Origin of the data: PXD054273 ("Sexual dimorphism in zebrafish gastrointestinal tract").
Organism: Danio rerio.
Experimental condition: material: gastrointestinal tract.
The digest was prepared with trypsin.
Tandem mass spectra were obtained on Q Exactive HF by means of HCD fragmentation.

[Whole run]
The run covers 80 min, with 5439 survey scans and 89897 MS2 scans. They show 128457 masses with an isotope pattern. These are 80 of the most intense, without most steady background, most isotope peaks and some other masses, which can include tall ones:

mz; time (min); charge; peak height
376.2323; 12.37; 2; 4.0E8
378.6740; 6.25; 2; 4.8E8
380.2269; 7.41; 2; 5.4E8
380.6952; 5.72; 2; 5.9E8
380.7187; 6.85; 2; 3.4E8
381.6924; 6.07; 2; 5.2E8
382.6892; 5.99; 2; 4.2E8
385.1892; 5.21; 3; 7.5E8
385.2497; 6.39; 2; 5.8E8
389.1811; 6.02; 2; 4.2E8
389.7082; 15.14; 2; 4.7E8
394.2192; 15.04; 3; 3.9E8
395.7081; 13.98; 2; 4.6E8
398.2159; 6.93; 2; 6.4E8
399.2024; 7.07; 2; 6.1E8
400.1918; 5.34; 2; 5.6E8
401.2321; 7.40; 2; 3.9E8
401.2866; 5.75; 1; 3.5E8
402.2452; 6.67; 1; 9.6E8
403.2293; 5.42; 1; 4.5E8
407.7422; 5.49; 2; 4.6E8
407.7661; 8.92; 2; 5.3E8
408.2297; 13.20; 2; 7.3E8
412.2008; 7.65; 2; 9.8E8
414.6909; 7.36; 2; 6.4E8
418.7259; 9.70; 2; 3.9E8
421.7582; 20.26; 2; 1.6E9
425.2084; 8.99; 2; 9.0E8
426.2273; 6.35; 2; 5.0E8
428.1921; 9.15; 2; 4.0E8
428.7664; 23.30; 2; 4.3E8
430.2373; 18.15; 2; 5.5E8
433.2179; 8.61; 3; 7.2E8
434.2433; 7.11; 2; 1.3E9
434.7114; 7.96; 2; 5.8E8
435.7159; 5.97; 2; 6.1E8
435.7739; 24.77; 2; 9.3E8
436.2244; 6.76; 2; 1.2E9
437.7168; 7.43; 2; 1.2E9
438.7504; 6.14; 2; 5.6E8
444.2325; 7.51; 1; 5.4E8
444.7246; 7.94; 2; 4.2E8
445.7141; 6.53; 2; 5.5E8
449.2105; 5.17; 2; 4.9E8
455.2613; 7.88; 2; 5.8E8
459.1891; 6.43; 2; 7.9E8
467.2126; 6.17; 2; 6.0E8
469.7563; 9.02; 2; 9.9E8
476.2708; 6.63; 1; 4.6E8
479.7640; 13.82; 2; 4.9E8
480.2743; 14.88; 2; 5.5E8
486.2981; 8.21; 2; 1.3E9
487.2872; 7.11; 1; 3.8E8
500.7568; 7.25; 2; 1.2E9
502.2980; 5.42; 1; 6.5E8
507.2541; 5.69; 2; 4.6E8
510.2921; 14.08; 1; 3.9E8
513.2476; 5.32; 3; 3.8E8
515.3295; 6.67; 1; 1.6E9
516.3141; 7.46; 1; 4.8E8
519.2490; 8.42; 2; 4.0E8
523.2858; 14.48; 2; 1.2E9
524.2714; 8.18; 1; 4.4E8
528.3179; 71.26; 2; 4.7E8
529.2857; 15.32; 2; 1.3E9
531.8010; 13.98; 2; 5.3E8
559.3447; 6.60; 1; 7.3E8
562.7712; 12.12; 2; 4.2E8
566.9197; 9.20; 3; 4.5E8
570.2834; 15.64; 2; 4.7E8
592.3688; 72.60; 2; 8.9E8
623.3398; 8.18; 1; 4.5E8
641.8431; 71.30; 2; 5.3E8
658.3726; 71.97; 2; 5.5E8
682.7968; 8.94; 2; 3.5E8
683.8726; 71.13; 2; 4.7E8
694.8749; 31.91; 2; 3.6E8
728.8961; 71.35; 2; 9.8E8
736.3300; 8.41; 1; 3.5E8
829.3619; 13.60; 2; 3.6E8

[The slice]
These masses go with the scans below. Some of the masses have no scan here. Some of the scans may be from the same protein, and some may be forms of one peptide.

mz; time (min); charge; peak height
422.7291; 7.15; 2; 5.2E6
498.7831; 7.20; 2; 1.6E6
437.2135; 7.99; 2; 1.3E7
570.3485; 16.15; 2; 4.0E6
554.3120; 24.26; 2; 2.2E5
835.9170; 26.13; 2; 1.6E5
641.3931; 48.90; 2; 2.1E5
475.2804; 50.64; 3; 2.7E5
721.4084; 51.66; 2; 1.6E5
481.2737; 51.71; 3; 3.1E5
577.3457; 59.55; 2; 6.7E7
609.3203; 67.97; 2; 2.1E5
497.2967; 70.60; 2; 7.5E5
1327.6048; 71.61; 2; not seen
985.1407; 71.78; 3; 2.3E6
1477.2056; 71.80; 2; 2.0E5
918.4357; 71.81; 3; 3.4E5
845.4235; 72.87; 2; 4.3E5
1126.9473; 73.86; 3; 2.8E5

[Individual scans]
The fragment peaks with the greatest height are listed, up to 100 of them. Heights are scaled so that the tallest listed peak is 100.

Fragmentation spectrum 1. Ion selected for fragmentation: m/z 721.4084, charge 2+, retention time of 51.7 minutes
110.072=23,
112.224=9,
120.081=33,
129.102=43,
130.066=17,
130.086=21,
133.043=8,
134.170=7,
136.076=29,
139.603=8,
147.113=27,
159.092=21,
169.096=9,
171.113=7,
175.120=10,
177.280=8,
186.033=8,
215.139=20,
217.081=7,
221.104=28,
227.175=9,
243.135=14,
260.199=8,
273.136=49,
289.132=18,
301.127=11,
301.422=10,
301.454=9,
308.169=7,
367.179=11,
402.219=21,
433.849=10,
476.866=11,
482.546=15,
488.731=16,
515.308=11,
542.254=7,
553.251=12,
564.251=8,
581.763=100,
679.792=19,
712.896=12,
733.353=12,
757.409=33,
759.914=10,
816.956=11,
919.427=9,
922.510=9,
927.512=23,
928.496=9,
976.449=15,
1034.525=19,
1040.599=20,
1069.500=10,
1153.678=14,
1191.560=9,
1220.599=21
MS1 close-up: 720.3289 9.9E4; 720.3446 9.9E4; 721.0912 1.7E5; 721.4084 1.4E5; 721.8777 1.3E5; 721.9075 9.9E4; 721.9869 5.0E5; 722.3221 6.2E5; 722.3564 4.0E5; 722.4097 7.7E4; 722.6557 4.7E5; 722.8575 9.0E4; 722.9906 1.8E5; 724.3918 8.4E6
Peptide matches:
1. C[+57.0215]KLIGIPDDVIAK (very likely, 85%)
2. anything else (long shot, 15%)
From: Gastrotropin (fabp6, Q6IMW5)
Fragment matches: [(129.102, "y1-H2O"), (130.086, "y1-NH3"), (133.043, "a1"), (147.113, "y1"), (289.132, "b2"), (402.219, "b3"), (515.308, "b4"), (712.896, "p-NH3++"), (757.409, "y7"), (927.512, "y9"), (1040.599, "y10"), (1153.678, "y11")]

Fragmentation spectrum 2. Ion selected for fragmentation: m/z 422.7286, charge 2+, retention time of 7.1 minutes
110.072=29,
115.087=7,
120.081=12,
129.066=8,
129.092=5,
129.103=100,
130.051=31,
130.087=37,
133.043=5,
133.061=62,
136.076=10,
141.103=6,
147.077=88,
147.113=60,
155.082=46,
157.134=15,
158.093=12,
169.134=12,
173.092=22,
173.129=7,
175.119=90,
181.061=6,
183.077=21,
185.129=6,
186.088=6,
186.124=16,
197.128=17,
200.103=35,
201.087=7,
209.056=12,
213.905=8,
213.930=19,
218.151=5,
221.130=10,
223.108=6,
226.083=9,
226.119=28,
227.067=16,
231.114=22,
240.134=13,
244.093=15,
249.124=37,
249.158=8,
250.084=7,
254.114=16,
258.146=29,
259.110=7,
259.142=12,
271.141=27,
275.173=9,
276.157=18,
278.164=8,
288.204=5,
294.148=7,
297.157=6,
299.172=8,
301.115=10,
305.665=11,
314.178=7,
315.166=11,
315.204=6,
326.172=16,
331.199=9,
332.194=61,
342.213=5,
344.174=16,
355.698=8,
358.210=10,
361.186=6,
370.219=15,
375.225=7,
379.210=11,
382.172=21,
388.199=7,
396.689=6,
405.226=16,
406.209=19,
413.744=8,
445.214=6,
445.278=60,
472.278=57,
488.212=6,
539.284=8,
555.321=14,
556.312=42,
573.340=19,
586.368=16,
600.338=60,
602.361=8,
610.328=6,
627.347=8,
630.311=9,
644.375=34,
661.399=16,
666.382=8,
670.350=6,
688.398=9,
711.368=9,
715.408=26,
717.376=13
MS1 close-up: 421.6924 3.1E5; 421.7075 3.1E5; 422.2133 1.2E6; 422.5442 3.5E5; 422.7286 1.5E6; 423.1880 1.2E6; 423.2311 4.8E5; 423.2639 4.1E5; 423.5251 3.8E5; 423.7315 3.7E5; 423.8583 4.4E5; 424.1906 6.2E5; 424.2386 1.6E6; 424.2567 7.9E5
Peptide matches:
1. EAAQLGQK (near certain, 99%)
From: thioredoxin-disulfide reductase (NADPH) (txnrd2.2, A0AB13A3F5)
Fragment matches: [(129.103, "y1-H2O"), (130.087, "y1-NH3"), (147.113, "y1"), (173.092, "a2"), (183.077, "b2-H2O"), (201.087, "b2"), (254.114, "b3-H2O"), (258.146, "y2-NH3"), (271.141, "internal AAQ"), (275.173, "y2"), (299.172, "internal QLG"), (314.178, "y6-NH3++"), (315.166, "y3-NH3"), (332.194, "y3"), (358.210, "y7++"), (382.172, "b4-H2O"), (445.278, "y4"), (556.312, "y5-NH3"), (573.340, "y5"), (627.347, "y6-NH3"), (644.375, "y6"), (715.408, "y7")]
Looks chimeric with: DQGAPVEK [z=2] - b2 244.093, y2 276.157, b3 301.115, y3 375.225, y4 472.278, y6 600.338

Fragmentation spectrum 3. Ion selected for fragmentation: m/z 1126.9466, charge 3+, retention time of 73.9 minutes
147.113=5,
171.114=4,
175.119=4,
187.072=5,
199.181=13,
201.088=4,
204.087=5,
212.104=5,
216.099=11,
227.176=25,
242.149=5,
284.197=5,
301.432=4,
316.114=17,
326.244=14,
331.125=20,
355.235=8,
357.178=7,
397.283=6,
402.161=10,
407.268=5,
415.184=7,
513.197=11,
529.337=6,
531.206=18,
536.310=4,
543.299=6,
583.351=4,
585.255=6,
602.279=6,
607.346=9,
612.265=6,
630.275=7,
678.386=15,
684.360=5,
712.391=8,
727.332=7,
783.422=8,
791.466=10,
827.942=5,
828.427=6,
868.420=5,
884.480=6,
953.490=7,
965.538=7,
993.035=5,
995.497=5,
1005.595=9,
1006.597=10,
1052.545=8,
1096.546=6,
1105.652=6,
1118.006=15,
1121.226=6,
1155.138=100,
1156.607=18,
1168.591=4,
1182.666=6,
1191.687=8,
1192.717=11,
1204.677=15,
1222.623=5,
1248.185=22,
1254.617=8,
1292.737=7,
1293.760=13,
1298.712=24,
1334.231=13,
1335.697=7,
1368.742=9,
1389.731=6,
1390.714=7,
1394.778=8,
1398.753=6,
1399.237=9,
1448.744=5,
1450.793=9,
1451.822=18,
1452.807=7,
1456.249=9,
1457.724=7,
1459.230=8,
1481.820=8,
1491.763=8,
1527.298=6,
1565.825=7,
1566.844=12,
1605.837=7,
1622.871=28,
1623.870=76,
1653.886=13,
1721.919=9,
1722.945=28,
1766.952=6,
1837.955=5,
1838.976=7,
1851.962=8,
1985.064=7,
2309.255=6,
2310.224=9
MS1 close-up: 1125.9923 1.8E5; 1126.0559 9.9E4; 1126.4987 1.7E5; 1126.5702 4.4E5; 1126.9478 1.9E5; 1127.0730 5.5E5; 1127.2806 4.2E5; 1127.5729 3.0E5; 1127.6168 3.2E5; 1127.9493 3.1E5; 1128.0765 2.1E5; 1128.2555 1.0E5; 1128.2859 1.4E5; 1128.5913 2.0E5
Peptide matches:
1. IIVAADEATSVPNIFAIGDIGEGRPELTPTAIK (near certain, 99%)
From: thioredoxin-disulfide reductase (NADPH) (txnrd2.2, A0AB13A3F5)
Fragment matches: [(147.113, "y1"), (199.181, "a2"), (227.176, "b2"), (242.149, "internal VAA"), (284.197, "internal IVA"), (316.114, "internal ADE"), (326.244, "b3"), (355.235, "internal IVAA"), (357.178, "internal VAAD"), (397.283, "b4"), (415.184, "internal DIGE"), (529.337, "y5"), (583.351, "b6"), (712.391, "b7"), (783.422, "b8"), (884.480, "b9"), (953.490, "b10-H2O"), (993.035, "y19++"), (1052.545, "b11-H2O"), (1155.138, "y22++"), (1182.666, "y11"), (1204.677, "y23++"), (1248.185, "y24++"), (1298.712, "y25++"), (1334.231, "y26++"), (1368.742, "y13"), (1389.731, "y27-H2O++"), (1394.778, "b14"), (1398.753, "y27++"), (1456.249, "y28++"), (1481.820, "y14"), (1491.763, "y29++"), (1527.298, "y30++"), (1653.886, "y16"), (1766.952, "y17"), (1985.064, "y19"), (2309.255, "y22")]
Looks chimeric with: SQDAEVGDGTTSVTLLAAEFLK [z=2] - b2 216.099, b3 331.125, b4 402.161, y3 407.268, b5 531.206, y4 536.310, y5 607.346, b6 630.275, y6 678.386, y7 791.466, y9 1005.595, y16 1622.871

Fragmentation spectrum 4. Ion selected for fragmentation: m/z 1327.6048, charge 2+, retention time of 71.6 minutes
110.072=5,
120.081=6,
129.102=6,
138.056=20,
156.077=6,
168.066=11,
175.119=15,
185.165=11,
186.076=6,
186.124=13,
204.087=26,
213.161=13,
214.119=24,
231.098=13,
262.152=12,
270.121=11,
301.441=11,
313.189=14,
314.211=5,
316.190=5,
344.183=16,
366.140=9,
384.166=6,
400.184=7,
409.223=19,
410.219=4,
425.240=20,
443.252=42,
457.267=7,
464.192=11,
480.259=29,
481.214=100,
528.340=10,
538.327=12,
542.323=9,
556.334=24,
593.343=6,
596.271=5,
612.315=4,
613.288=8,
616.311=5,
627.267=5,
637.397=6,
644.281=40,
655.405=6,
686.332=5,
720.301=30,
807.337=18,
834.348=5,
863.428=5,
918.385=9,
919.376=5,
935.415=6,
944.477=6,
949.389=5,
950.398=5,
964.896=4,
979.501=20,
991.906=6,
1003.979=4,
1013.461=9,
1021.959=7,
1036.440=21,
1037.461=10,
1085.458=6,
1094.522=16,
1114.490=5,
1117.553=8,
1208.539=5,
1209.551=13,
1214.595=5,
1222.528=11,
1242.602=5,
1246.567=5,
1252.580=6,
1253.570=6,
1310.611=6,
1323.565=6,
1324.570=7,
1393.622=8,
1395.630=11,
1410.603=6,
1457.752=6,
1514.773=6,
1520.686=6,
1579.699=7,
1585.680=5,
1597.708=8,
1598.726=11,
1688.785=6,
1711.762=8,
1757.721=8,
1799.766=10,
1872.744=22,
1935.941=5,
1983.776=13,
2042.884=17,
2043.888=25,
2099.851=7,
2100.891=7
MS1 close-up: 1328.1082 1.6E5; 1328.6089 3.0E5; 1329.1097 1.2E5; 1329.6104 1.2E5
Peptide matches:
1. LVTEIVQNGDDFTWTQYYPNNH (very likely, 90%)
From: Gastrotropin (fabp6, Q6IMW5)
Fragment matches: [(110.072, "immonium H"), (120.081, "immonium F"), (156.077, "y1"), (185.165, "a2"), (213.161, "b2"), (270.121, "y2"), (314.211, "b3"), (344.183, "internal TEI"), (384.166, "y3"), (425.240, "b4-H2O"), (443.252, "b4"), (464.192, "y4-NH3"), (481.214, "y4"), (528.340, "a5"), (538.327, "b5-H2O"), (556.334, "b5"), (637.397, "b6-H2O"), (644.281, "y5"), (655.405, "b6"), (807.337, "y6"), (918.385, "y7-NH3"), (935.415, "y7"), (991.906, "y16-NH3++"), (1036.440, "y8"), (1222.528, "y9"), (1323.565, "y10"), (1324.570, "y10 13C"), (1585.680, "y12"), (1757.721, "y14")]

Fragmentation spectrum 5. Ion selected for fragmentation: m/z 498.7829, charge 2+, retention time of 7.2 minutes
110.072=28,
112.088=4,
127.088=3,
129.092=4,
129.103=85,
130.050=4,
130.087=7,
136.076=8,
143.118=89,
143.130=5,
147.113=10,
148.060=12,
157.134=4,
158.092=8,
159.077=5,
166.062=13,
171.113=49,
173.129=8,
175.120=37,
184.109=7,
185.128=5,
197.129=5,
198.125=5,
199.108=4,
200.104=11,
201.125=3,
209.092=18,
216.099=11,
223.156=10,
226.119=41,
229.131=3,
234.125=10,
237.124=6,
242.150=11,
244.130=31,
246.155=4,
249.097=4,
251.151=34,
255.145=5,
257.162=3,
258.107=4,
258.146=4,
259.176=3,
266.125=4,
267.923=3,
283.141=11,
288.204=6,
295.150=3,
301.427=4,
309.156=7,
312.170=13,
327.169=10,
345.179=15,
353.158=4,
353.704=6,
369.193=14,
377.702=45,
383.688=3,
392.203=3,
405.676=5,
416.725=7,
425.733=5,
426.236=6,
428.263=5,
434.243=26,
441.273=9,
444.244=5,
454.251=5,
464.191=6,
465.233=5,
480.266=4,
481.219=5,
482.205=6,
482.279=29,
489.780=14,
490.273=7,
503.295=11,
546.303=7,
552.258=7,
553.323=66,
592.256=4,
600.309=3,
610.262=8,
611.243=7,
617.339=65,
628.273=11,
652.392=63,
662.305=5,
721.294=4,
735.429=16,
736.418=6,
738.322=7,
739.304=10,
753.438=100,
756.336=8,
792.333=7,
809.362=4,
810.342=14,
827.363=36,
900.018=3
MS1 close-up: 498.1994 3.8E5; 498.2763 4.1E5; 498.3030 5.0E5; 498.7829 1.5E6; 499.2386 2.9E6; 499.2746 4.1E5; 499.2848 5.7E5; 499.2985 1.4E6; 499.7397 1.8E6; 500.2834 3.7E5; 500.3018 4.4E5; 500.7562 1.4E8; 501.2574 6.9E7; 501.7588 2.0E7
Peptide matches:
1. DKTVALGHR (near certain, 99%)
From: 26S proteasome non-ATPase regulatory subunit 6 (psmd6, Q7ZWE5)
Fragment matches: [(110.072, "immonium H"), (112.088, "immonium R-NH3"), (158.092, "y1-NH3"), (175.120, "y1"), (226.119, "b2-H2O"), (242.150, "internal ALG"), (244.130, "b2"), (258.146, "b5++"), (295.150, "y2-NH3"), (327.169, "b3-H2O"), (345.179, "b3"), (426.236, "b4-H2O"), (441.273, "y8++"), (444.244, "b4"), (482.279, "y4"), (489.780, "p-H2O++"), (490.273, "p-NH3++"), (553.323, "y5"), (652.392, "y6"), (735.429, "y7-H2O"), (736.418, "y7-NH3"), (753.438, "y7")]

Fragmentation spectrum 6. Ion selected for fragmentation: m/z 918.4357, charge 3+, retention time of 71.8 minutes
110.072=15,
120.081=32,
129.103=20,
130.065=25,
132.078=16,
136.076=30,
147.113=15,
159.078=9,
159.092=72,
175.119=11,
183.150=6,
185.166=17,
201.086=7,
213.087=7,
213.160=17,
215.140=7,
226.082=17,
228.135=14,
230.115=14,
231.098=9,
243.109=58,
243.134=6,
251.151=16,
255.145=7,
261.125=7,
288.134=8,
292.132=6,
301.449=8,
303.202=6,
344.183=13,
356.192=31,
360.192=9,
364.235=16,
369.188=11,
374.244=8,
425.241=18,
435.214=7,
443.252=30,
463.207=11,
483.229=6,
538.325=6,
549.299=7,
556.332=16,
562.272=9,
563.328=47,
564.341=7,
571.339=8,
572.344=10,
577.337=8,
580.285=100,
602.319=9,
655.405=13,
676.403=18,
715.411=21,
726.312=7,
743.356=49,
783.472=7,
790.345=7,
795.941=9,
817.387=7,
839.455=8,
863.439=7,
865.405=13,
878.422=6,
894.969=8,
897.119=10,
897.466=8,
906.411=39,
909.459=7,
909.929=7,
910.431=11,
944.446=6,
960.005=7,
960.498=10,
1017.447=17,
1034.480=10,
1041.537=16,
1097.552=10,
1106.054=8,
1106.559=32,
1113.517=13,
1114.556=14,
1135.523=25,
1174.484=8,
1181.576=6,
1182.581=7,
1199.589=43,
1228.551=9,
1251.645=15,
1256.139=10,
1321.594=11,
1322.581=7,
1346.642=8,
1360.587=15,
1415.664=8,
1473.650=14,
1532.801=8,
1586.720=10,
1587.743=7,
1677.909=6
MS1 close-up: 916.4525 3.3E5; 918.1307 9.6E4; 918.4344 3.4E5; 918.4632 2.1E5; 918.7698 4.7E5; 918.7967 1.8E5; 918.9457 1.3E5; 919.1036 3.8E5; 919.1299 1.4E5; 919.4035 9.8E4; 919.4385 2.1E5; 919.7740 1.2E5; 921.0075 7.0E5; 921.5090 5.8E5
Compared with scan 4, the neutral mass is about 99.09 Da heavier. Recurring here: that scan's b2, b4, b5 and b6. Shifted by that mass: scan 4's y5 to 743.356 (y6 here), y6 to 906.411 (y7 here), y8 to 1135.523 (y9 here), y9 to 1321.594 (y10 here).
Peptide matches:
1. LVTEIVQNGDDFTWTQYYPNNHV (near certain, 99%)
From: Gastrotropin (fabp6, Q6IMW5)
Fragment matches: [(110.072, "immonium H"), (120.081, "immonium F"), (136.076, "immonium Y"), (159.092, "immonium W"), (185.166, "a2"), (213.160, "b2"), (255.145, "y2"), (344.183, "internal TEI"), (369.188, "y3"), (425.241, "b4-H2O"), (443.252, "b4"), (463.207, "internal PNNH"), (483.229, "y4"), (538.325, "b5-H2O"), (556.332, "b5"), (580.285, "y5"), (655.405, "b6"), (726.312, "y6-NH3"), (743.356, "y6"), (783.472, "b7"), (906.411, "y7"), (1017.447, "y8-NH3"), (1034.480, "y8"), (1135.523, "y9"), (1321.594, "y10"), (1415.664, "b13-NH3")]

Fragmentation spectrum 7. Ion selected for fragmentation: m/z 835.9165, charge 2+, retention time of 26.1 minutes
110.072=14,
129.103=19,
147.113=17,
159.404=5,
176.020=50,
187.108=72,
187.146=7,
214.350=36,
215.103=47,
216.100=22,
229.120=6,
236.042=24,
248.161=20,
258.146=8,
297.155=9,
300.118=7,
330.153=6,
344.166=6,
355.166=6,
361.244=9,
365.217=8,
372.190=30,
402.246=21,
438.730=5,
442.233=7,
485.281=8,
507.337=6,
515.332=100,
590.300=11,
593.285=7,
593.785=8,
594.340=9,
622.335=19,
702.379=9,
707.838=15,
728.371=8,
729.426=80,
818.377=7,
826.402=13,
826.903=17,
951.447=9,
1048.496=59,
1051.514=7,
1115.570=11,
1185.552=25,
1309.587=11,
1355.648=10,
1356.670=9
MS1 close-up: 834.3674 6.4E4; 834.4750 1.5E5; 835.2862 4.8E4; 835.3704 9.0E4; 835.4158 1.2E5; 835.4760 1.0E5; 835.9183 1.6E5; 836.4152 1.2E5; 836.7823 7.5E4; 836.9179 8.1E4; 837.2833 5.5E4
Peptide matches:
1. NTVGIHPTC[+57.0215]AEELTK as its M+1 isotope (near certain, 99%)
From: thioredoxin-disulfide reductase (NADPH) (txnrd2.2, A0AB13A3F5)
Fragment matches: [(110.072, "immonium H"), (129.103, "y1-H2O"), (147.113, "y1"), (216.100, "b2"), (248.161, "y2"), (258.146, "internal TVG"), (297.155, "b3-H2O"), (355.166, "b4-NH3"), (361.244, "y3"), (372.190, "b4"), (485.281, "b5"), (593.285, "y10++"), (593.785, "y10++ 13C"), (594.340, "a6"), (622.335, "b6"), (826.402, "p-H2O++"), (826.903, "p-NH3++"), (951.447, "y8"), (1048.496, "y9"), (1051.514, "b10"), (1185.552, "y10"), (1309.587, "b12"), (1355.648, "y12")]

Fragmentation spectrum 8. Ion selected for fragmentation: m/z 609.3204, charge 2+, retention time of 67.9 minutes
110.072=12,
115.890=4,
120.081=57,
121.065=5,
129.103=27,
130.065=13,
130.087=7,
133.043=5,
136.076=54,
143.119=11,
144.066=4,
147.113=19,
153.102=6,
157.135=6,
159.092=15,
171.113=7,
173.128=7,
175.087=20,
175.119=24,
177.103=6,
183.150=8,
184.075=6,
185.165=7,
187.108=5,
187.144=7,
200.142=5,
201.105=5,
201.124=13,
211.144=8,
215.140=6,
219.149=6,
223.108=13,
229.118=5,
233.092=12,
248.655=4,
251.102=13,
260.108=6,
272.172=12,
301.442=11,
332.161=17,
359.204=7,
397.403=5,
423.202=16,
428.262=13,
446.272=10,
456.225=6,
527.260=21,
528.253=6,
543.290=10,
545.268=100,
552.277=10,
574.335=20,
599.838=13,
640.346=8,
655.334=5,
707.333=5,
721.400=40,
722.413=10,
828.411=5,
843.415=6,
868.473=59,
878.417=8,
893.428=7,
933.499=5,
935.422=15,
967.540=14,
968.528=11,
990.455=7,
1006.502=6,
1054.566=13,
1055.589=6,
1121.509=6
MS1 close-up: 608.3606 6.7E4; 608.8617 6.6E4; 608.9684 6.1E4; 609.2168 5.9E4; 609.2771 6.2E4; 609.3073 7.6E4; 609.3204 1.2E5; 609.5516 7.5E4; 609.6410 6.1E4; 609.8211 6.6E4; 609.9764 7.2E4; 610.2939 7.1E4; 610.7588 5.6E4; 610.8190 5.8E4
Peptide matches:
1. YSVFFQSLAR (near certain, 99%)
From: 26S proteasome non-ATPase regulatory subunit 6 (psmd6, Q7ZWE5)
Fragment matches: [(120.081, "immonium F"), (136.076, "immonium Y"), (175.119, "y1"), (223.108, "a2"), (233.092, "b2-H2O"), (251.102, "b2"), (332.161, "b3-H2O"), (423.202, "internal FFQ"), (428.262, "y4-H2O"), (446.272, "y4"), (574.335, "y5"), (721.400, "y6"), (868.473, "y7"), (967.540, "y8"), (1054.566, "y9")]

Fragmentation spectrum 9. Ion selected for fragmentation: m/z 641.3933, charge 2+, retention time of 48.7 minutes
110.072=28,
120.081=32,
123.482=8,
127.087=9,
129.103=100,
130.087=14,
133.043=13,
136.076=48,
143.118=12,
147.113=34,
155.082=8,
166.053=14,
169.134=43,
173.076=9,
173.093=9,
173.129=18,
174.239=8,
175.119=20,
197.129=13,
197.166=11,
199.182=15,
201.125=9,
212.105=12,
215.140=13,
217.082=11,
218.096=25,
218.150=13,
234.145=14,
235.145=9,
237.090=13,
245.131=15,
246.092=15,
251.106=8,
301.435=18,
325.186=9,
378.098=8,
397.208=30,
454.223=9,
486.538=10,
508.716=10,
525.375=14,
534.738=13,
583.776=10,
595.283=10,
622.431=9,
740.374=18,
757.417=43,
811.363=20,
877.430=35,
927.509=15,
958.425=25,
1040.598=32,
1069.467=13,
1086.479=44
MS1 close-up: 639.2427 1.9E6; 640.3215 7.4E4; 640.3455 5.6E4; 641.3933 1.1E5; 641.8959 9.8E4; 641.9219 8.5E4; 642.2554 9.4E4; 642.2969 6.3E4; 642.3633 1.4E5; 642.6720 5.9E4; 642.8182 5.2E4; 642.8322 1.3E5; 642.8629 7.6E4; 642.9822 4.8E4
Against scan 1, this peptide measures about 160.03 Da lighter. Recurring here: scan 1's y1, y7, y9 and y10.
Peptide matches:
1. KLIGIPDDVIAK (near certain, 99%)
From: Gastrotropin (fabp6, Q6IMW5)
Fragment matches: [(129.103, "y1-H2O"), (130.087, "y1-NH3"), (147.113, "y1"), (201.125, "y2-NH3"), (218.150, "y2"), (525.375, "b5"), (622.431, "b6"), (740.374, "y7-NH3"), (757.417, "y7"), (927.509, "y9"), (1040.598, "y10")]

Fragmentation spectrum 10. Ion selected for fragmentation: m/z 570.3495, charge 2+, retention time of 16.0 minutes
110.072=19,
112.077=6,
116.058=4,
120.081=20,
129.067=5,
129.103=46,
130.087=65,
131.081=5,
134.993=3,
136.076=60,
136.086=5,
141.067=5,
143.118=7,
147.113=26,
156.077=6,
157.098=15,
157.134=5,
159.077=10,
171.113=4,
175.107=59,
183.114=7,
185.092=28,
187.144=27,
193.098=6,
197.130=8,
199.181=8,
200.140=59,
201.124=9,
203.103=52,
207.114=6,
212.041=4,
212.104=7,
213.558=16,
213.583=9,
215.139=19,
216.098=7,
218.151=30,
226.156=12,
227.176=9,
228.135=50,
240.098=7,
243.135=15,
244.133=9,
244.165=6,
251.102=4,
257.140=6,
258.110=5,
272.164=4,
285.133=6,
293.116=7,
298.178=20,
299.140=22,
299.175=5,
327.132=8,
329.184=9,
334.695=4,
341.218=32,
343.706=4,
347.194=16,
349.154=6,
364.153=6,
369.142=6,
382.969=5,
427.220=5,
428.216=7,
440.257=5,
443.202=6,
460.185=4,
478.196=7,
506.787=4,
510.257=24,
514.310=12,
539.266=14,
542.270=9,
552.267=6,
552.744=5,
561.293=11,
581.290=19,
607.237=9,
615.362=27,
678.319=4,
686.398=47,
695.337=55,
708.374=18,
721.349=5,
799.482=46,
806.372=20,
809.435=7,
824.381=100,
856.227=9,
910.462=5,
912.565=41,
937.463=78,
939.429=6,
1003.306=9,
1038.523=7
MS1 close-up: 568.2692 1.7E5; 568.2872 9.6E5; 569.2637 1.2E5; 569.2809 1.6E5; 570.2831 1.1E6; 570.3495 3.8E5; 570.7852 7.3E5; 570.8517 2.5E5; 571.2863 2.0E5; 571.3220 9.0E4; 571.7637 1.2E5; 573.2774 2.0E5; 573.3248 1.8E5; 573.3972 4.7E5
Peptide matches:
1. NILLATGGRPK (near certain, 99%)
From: thioredoxin-disulfide reductase (NADPH) (txnrd2.2, A0AB13A3F5)
Fragment matches: [(129.103, "y1-H2O"), (130.087, "y1-NH3"), (147.113, "y1"), (200.140, "a2"), (216.098, "internal TGG"), (226.156, "y2-H2O"), (228.135, "b2"), (244.165, "y2"), (299.175, "y6-H2O++"), (334.695, "y7-H2O++"), (341.218, "b3"), (343.706, "y7++"), (440.257, "y4-NH3"), (514.310, "y5"), (615.362, "y6"), (686.398, "y7"), (799.482, "y8"), (912.565, "y9")]
Looks chimeric with: TTIENAYEAK [z=2] - b2 203.103, y2 218.151, y3 347.194, y4 510.257, y6 695.337, y7 824.381, y8 937.463

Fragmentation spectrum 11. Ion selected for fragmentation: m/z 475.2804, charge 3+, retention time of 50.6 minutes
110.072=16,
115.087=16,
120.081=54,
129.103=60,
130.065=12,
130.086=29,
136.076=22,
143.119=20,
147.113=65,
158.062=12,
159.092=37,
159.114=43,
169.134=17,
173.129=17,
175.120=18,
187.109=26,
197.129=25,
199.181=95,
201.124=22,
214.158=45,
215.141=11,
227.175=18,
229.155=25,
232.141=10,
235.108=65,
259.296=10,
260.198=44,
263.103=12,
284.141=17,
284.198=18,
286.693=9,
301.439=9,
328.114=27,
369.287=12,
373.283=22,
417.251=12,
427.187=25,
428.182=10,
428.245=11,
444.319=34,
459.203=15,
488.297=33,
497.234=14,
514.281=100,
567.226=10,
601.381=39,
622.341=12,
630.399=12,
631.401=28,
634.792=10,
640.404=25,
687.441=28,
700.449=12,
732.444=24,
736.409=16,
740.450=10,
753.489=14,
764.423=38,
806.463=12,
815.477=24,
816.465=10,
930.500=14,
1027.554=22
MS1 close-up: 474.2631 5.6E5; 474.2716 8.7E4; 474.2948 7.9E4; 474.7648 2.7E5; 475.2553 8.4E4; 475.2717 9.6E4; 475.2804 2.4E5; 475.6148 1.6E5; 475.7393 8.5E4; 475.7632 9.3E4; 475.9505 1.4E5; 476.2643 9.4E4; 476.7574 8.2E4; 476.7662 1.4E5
Peptide matches:
1. LIGIPDDVIAK[+57.0215]GR (likely, 75%)
2. anything else (long shot, 25%)
From: Gastrotropin (fabp6, Q6IMW5), if the peptide is right
Fragment matches: [(175.120, "y1"), (199.181, "a2"), (227.175, "b2"), (232.141, "y2"), (284.198, "b3"), (328.114, "internal PDD"), (427.187, "internal PDDV"), (488.297, "y4"), (514.281, "y9++"), (601.381, "y5"), (700.449, "y6"), (815.477, "y7"), (930.500, "y8"), (1027.554, "y9")]

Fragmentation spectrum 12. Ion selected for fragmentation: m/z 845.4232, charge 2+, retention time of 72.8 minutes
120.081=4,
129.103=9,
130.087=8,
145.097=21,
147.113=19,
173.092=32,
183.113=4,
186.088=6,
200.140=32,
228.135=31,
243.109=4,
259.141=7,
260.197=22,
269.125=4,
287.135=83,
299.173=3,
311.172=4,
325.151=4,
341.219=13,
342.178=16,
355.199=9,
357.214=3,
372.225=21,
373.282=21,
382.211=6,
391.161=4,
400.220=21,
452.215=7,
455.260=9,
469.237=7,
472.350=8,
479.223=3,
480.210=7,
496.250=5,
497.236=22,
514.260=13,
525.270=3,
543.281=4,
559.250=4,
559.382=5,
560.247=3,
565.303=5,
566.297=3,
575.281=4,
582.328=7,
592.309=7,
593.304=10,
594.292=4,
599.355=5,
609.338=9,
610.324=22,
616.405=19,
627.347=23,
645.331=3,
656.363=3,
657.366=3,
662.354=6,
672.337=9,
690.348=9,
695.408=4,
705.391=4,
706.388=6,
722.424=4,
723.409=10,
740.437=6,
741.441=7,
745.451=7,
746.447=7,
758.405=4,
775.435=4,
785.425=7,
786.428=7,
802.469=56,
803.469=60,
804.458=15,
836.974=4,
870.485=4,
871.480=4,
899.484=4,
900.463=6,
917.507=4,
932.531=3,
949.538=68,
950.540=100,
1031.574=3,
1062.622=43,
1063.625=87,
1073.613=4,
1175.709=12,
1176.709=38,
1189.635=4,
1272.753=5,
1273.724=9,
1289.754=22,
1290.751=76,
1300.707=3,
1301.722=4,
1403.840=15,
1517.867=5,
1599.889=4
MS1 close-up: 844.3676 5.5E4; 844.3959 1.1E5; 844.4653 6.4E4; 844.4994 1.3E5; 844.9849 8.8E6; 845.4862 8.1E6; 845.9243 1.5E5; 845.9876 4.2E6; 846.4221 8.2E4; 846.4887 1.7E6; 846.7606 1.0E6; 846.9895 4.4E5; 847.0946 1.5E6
Peptide matches: none found
Part of the spectrum fits: TANINLLFGEGSVILK [z=2] - y1 147.113, b2 173.092, y2 260.197, b3 287.135, y3 373.282, b4 400.220, y4 472.350, b5 514.260, y5 559.382, y6 616.405, b6 627.347, y8 802.469, y9 949.538, y10 1062.622, y11 1175.709, y12 1289.754

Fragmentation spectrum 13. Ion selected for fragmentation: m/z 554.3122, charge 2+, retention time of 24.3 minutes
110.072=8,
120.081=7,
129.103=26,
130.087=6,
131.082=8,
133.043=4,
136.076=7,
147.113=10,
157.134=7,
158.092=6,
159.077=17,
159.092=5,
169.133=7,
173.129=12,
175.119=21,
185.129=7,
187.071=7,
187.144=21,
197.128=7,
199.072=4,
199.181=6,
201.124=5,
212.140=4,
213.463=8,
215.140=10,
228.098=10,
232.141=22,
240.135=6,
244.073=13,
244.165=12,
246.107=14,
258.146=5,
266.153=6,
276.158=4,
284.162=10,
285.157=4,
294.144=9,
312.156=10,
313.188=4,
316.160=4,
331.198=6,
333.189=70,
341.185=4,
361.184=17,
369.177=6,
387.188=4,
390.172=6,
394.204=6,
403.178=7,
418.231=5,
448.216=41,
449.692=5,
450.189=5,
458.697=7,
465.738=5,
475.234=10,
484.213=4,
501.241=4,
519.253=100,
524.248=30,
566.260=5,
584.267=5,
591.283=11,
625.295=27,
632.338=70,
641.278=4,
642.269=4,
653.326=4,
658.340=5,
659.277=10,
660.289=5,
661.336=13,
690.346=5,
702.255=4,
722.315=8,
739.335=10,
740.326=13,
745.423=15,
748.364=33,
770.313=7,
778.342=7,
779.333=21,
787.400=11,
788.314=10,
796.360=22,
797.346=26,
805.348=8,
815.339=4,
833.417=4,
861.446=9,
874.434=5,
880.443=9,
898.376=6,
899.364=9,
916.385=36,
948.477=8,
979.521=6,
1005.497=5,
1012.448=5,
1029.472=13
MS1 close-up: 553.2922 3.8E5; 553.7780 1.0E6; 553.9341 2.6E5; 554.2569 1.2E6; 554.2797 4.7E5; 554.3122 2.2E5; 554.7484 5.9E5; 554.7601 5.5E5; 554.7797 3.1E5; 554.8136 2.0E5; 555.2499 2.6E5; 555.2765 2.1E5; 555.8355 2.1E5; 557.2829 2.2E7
Peptide matches:
1. KVQVSDYIR (very likely, 90%)
From: peptidylprolyl isomerase (fkbp9, Q6DBZ1)
Fragment matches: [(136.076, "immonium Y"), (158.092, "y1-NH3"), (175.119, "y1"), (653.326, "y5"), (880.443, "y7"), (979.521, "y8")]

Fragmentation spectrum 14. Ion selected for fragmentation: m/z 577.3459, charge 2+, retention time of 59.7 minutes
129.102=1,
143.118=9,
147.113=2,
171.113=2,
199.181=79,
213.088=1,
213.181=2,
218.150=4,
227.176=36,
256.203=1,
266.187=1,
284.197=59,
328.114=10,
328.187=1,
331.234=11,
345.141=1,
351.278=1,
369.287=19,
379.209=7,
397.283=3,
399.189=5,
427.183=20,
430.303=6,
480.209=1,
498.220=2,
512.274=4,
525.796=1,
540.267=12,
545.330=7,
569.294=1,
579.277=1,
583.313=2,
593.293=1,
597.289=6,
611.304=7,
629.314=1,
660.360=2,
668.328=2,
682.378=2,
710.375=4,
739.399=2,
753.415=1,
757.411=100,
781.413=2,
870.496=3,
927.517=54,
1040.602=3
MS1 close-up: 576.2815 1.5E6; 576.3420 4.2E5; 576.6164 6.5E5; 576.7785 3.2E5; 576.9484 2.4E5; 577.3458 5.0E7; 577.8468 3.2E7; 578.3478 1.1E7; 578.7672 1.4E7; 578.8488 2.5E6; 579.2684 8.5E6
Against scan 9, this peptide measures about 128.09 Da lighter. Shared peaks include that scan's y1, y2, y7, y9 and y10. Shifted by that mass: that scan's b5 to 397.283 (b4 here).
Peptide matches:
1. LIGIPDDVIAK (near certain, 99%)
From: Gastrotropin (fabp6, Q6IMW5)
Fragment matches: [(129.102, "y1-H2O"), (143.118, "internal IG-CO"), (147.113, "y1"), (171.113, "internal IG"), (199.181, "a2"), (213.088, "internal PD"), (218.150, "y2"), (227.176, "b2"), (256.203, "a3"), (266.187, "b3-H2O"), (284.197, "b3"), (328.114, "internal PDD"), (328.187, "internal DVI"), (331.234, "y3"), (369.287, "a4"), (379.209, "y7++"), (397.283, "b4"), (427.183, "internal PDDV"), (430.303, "y4"), (540.267, "internal PDDVI"), (545.330, "y5"), (611.304, "internal PDDVIA"), (660.360, "y6"), (739.399, "y7-H2O"), (757.411, "y7"), (870.496, "y8"), (927.517, "y9"), (1040.602, "y10")]

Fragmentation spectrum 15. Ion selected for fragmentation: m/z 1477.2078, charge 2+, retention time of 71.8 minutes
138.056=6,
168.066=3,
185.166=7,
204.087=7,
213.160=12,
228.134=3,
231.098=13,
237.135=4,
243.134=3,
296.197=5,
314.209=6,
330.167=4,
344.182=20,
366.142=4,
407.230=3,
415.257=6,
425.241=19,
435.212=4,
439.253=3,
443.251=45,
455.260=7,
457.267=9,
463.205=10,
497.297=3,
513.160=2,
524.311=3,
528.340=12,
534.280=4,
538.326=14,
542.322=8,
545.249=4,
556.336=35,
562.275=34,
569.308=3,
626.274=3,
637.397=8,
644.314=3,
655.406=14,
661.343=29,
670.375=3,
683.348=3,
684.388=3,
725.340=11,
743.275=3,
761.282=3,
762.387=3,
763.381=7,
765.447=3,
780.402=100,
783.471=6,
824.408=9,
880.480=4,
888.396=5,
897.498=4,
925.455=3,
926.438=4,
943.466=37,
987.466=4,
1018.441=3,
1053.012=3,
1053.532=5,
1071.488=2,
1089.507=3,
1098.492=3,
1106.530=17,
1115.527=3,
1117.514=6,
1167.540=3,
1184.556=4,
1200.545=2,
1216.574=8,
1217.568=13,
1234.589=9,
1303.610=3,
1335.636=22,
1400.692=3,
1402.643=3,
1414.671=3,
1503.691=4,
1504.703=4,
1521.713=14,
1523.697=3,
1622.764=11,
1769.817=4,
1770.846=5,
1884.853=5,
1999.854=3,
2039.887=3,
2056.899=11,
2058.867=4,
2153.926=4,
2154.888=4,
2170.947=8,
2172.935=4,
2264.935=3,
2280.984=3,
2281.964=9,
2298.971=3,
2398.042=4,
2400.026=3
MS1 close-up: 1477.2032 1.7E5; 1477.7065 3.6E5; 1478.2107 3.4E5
Compared with scan 6, the neutral mass is about 200.12 Da heavier. The peaks in common include that scan's b2, b4, b5, b6 and b7. Shifted by that mass: scan 6's y2 to 455.260 (y4 here), y3 to 569.308 (y5 here), y4 to 683.348 (y6 here), y5 to 780.402 (y7 here), y6 to 943.466 (y8 here).
Peptide matches:
1. LVTEIVQNGDDFTWTQYYPNNHVVT (near certain, 99%)
From: Gastrotropin (fabp6, Q6IMW5)
Fragment matches: [(185.166, "a2"), (213.160, "b2"), (228.134, "internal VQ"), (231.098, "internal TE"), (237.135, "internal HV"), (243.134, "internal EI"), (296.197, "b3-H2O"), (314.209, "b3"), (330.167, "internal VTE"), (344.182, "internal TEI"), (415.257, "a4"), (425.241, "b4-H2O"), (443.251, "b4"), (455.260, "y4"), (463.205, "internal PNNH"), (528.340, "a5"), (538.326, "b5-H2O"), (556.336, "b5"), (562.275, "internal PNNHV"), (569.308, "y5"), (637.397, "b6-H2O"), (655.406, "b6"), (661.343, "internal PNNHVV"), (683.348, "y6"), (762.387, "y7-H2O"), (763.381, "y7-NH3"), (765.447, "b7-H2O"), (780.402, "y7"), (783.471, "b7"), (880.480, "b8-NH3"), (897.498, "b8"), (925.455, "y8-H2O"), (926.438, "y8-NH3"), (943.466, "y8"), (1089.507, "y9-NH3"), (1106.530, "y9"), (1167.540, "b11-NH3"), (1216.574, "y10-H2O"), (1217.568, "y10-NH3"), (1234.589, "y10"), (1335.636, "y11"), (1414.671, "b13-H2O"), (1503.691, "y12-H2O"), (1504.703, "y12-NH3"), (1521.713, "y12"), (1622.764, "y13"), (1769.817, "y14"), (1884.853, "y15"), (1999.854, "y16"), (2039.887, "y17-NH3"), (2056.899, "y17"), (2153.926, "y18-NH3"), (2170.947, "y18"), (2280.984, "y19-H2O"), (2281.964, "y19-NH3"), (2298.971, "y19"), (2398.042, "y20")]

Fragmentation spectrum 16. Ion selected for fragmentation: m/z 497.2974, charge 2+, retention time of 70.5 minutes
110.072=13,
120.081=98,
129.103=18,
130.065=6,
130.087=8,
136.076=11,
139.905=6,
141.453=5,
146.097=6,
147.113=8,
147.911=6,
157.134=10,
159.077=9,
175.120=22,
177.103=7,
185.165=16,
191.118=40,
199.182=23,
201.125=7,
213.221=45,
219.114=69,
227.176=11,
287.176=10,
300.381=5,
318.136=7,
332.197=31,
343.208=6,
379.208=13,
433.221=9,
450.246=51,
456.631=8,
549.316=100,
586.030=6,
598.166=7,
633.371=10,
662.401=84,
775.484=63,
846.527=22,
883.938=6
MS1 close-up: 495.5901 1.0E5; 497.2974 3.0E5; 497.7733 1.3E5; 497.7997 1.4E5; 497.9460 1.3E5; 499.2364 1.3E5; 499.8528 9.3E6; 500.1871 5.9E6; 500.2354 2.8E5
Peptide matches:
1. FAILVAGFR (near certain, 99%)
From: Esterase OVCA2 (ovca2, Q503Y4)
Fragment matches: [(120.081, "immonium F"), (175.120, "y1"), (191.118, "a2"), (199.182, "internal IL-CO"), (219.114, "b2"), (227.176, "internal IL"), (332.197, "b3"), (379.208, "y3"), (433.221, "y4-NH3"), (450.246, "y4"), (549.316, "y5"), (662.401, "y6"), (775.484, "y7"), (846.527, "y8")]

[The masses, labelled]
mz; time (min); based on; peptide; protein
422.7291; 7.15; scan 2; EAAQLGQK; txnrd2.2
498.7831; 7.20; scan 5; DKTVALGHR; psmd6
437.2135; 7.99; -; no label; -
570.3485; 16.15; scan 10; NILLATGGRPK; txnrd2.2
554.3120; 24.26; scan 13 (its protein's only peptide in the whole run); KVQVSDYIR; fkbp9 (rests on one peptide)
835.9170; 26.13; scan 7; NTVGIHPTC[+57.0215]AEELTK as its M+1 isotope; txnrd2.2
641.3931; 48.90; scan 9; KLIGIPDDVIAK; fabp6
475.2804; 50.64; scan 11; LIGIPDDVIAK[+57.0215]GR (uncertain); fabp6, if the peptide is right
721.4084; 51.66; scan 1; C[+57.0215]KLIGIPDDVIAK; fabp6
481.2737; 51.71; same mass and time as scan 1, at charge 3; C[+57.0215]KLIGIPDDVIAK; fabp6
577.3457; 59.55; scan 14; LIGIPDDVIAK; fabp6
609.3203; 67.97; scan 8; YSVFFQSLAR; psmd6
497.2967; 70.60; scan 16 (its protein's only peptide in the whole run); FAILVAGFR; ovca2 (rests on one peptide)
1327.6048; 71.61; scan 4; LVTEIVQNGDDFTWTQYYPNNH; fabp6
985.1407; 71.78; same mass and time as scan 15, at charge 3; LVTEIVQNGDDFTWTQYYPNNHVVT; fabp6
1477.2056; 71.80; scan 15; LVTEIVQNGDDFTWTQYYPNNHVVT; fabp6
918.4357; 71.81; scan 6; LVTEIVQNGDDFTWTQYYPNNHV; fabp6
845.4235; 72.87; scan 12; no label; -
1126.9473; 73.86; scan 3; IIVAADEATSVPNIFAIGDIGEGRPELTPTAIK; txnrd2.2

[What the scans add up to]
- Scans 1, 4, 6, 9, 14 and 15: 6 peptides of Gastrotropin (fabp6, Q6IMW5). These scans cover residues 19-31 and 37-61 of its 131 residues. Scan 11 may belong here too.
- Scans 2, 3, 7 and 10: 4 peptides of thioredoxin-disulfide reductase (NADPH) (txnrd2.2, A0AB13A3F5). These scans cover residues 50-57, 176-186, 334-366 and 485-499 of its 517 residues.
- Scans 5 and 8: 2 peptides of 26S proteasome non-ATPase regulatory subunit 6 (psmd6, Q7ZWE5). These scans cover residues 126-134 and 265-274 of its 386 residues.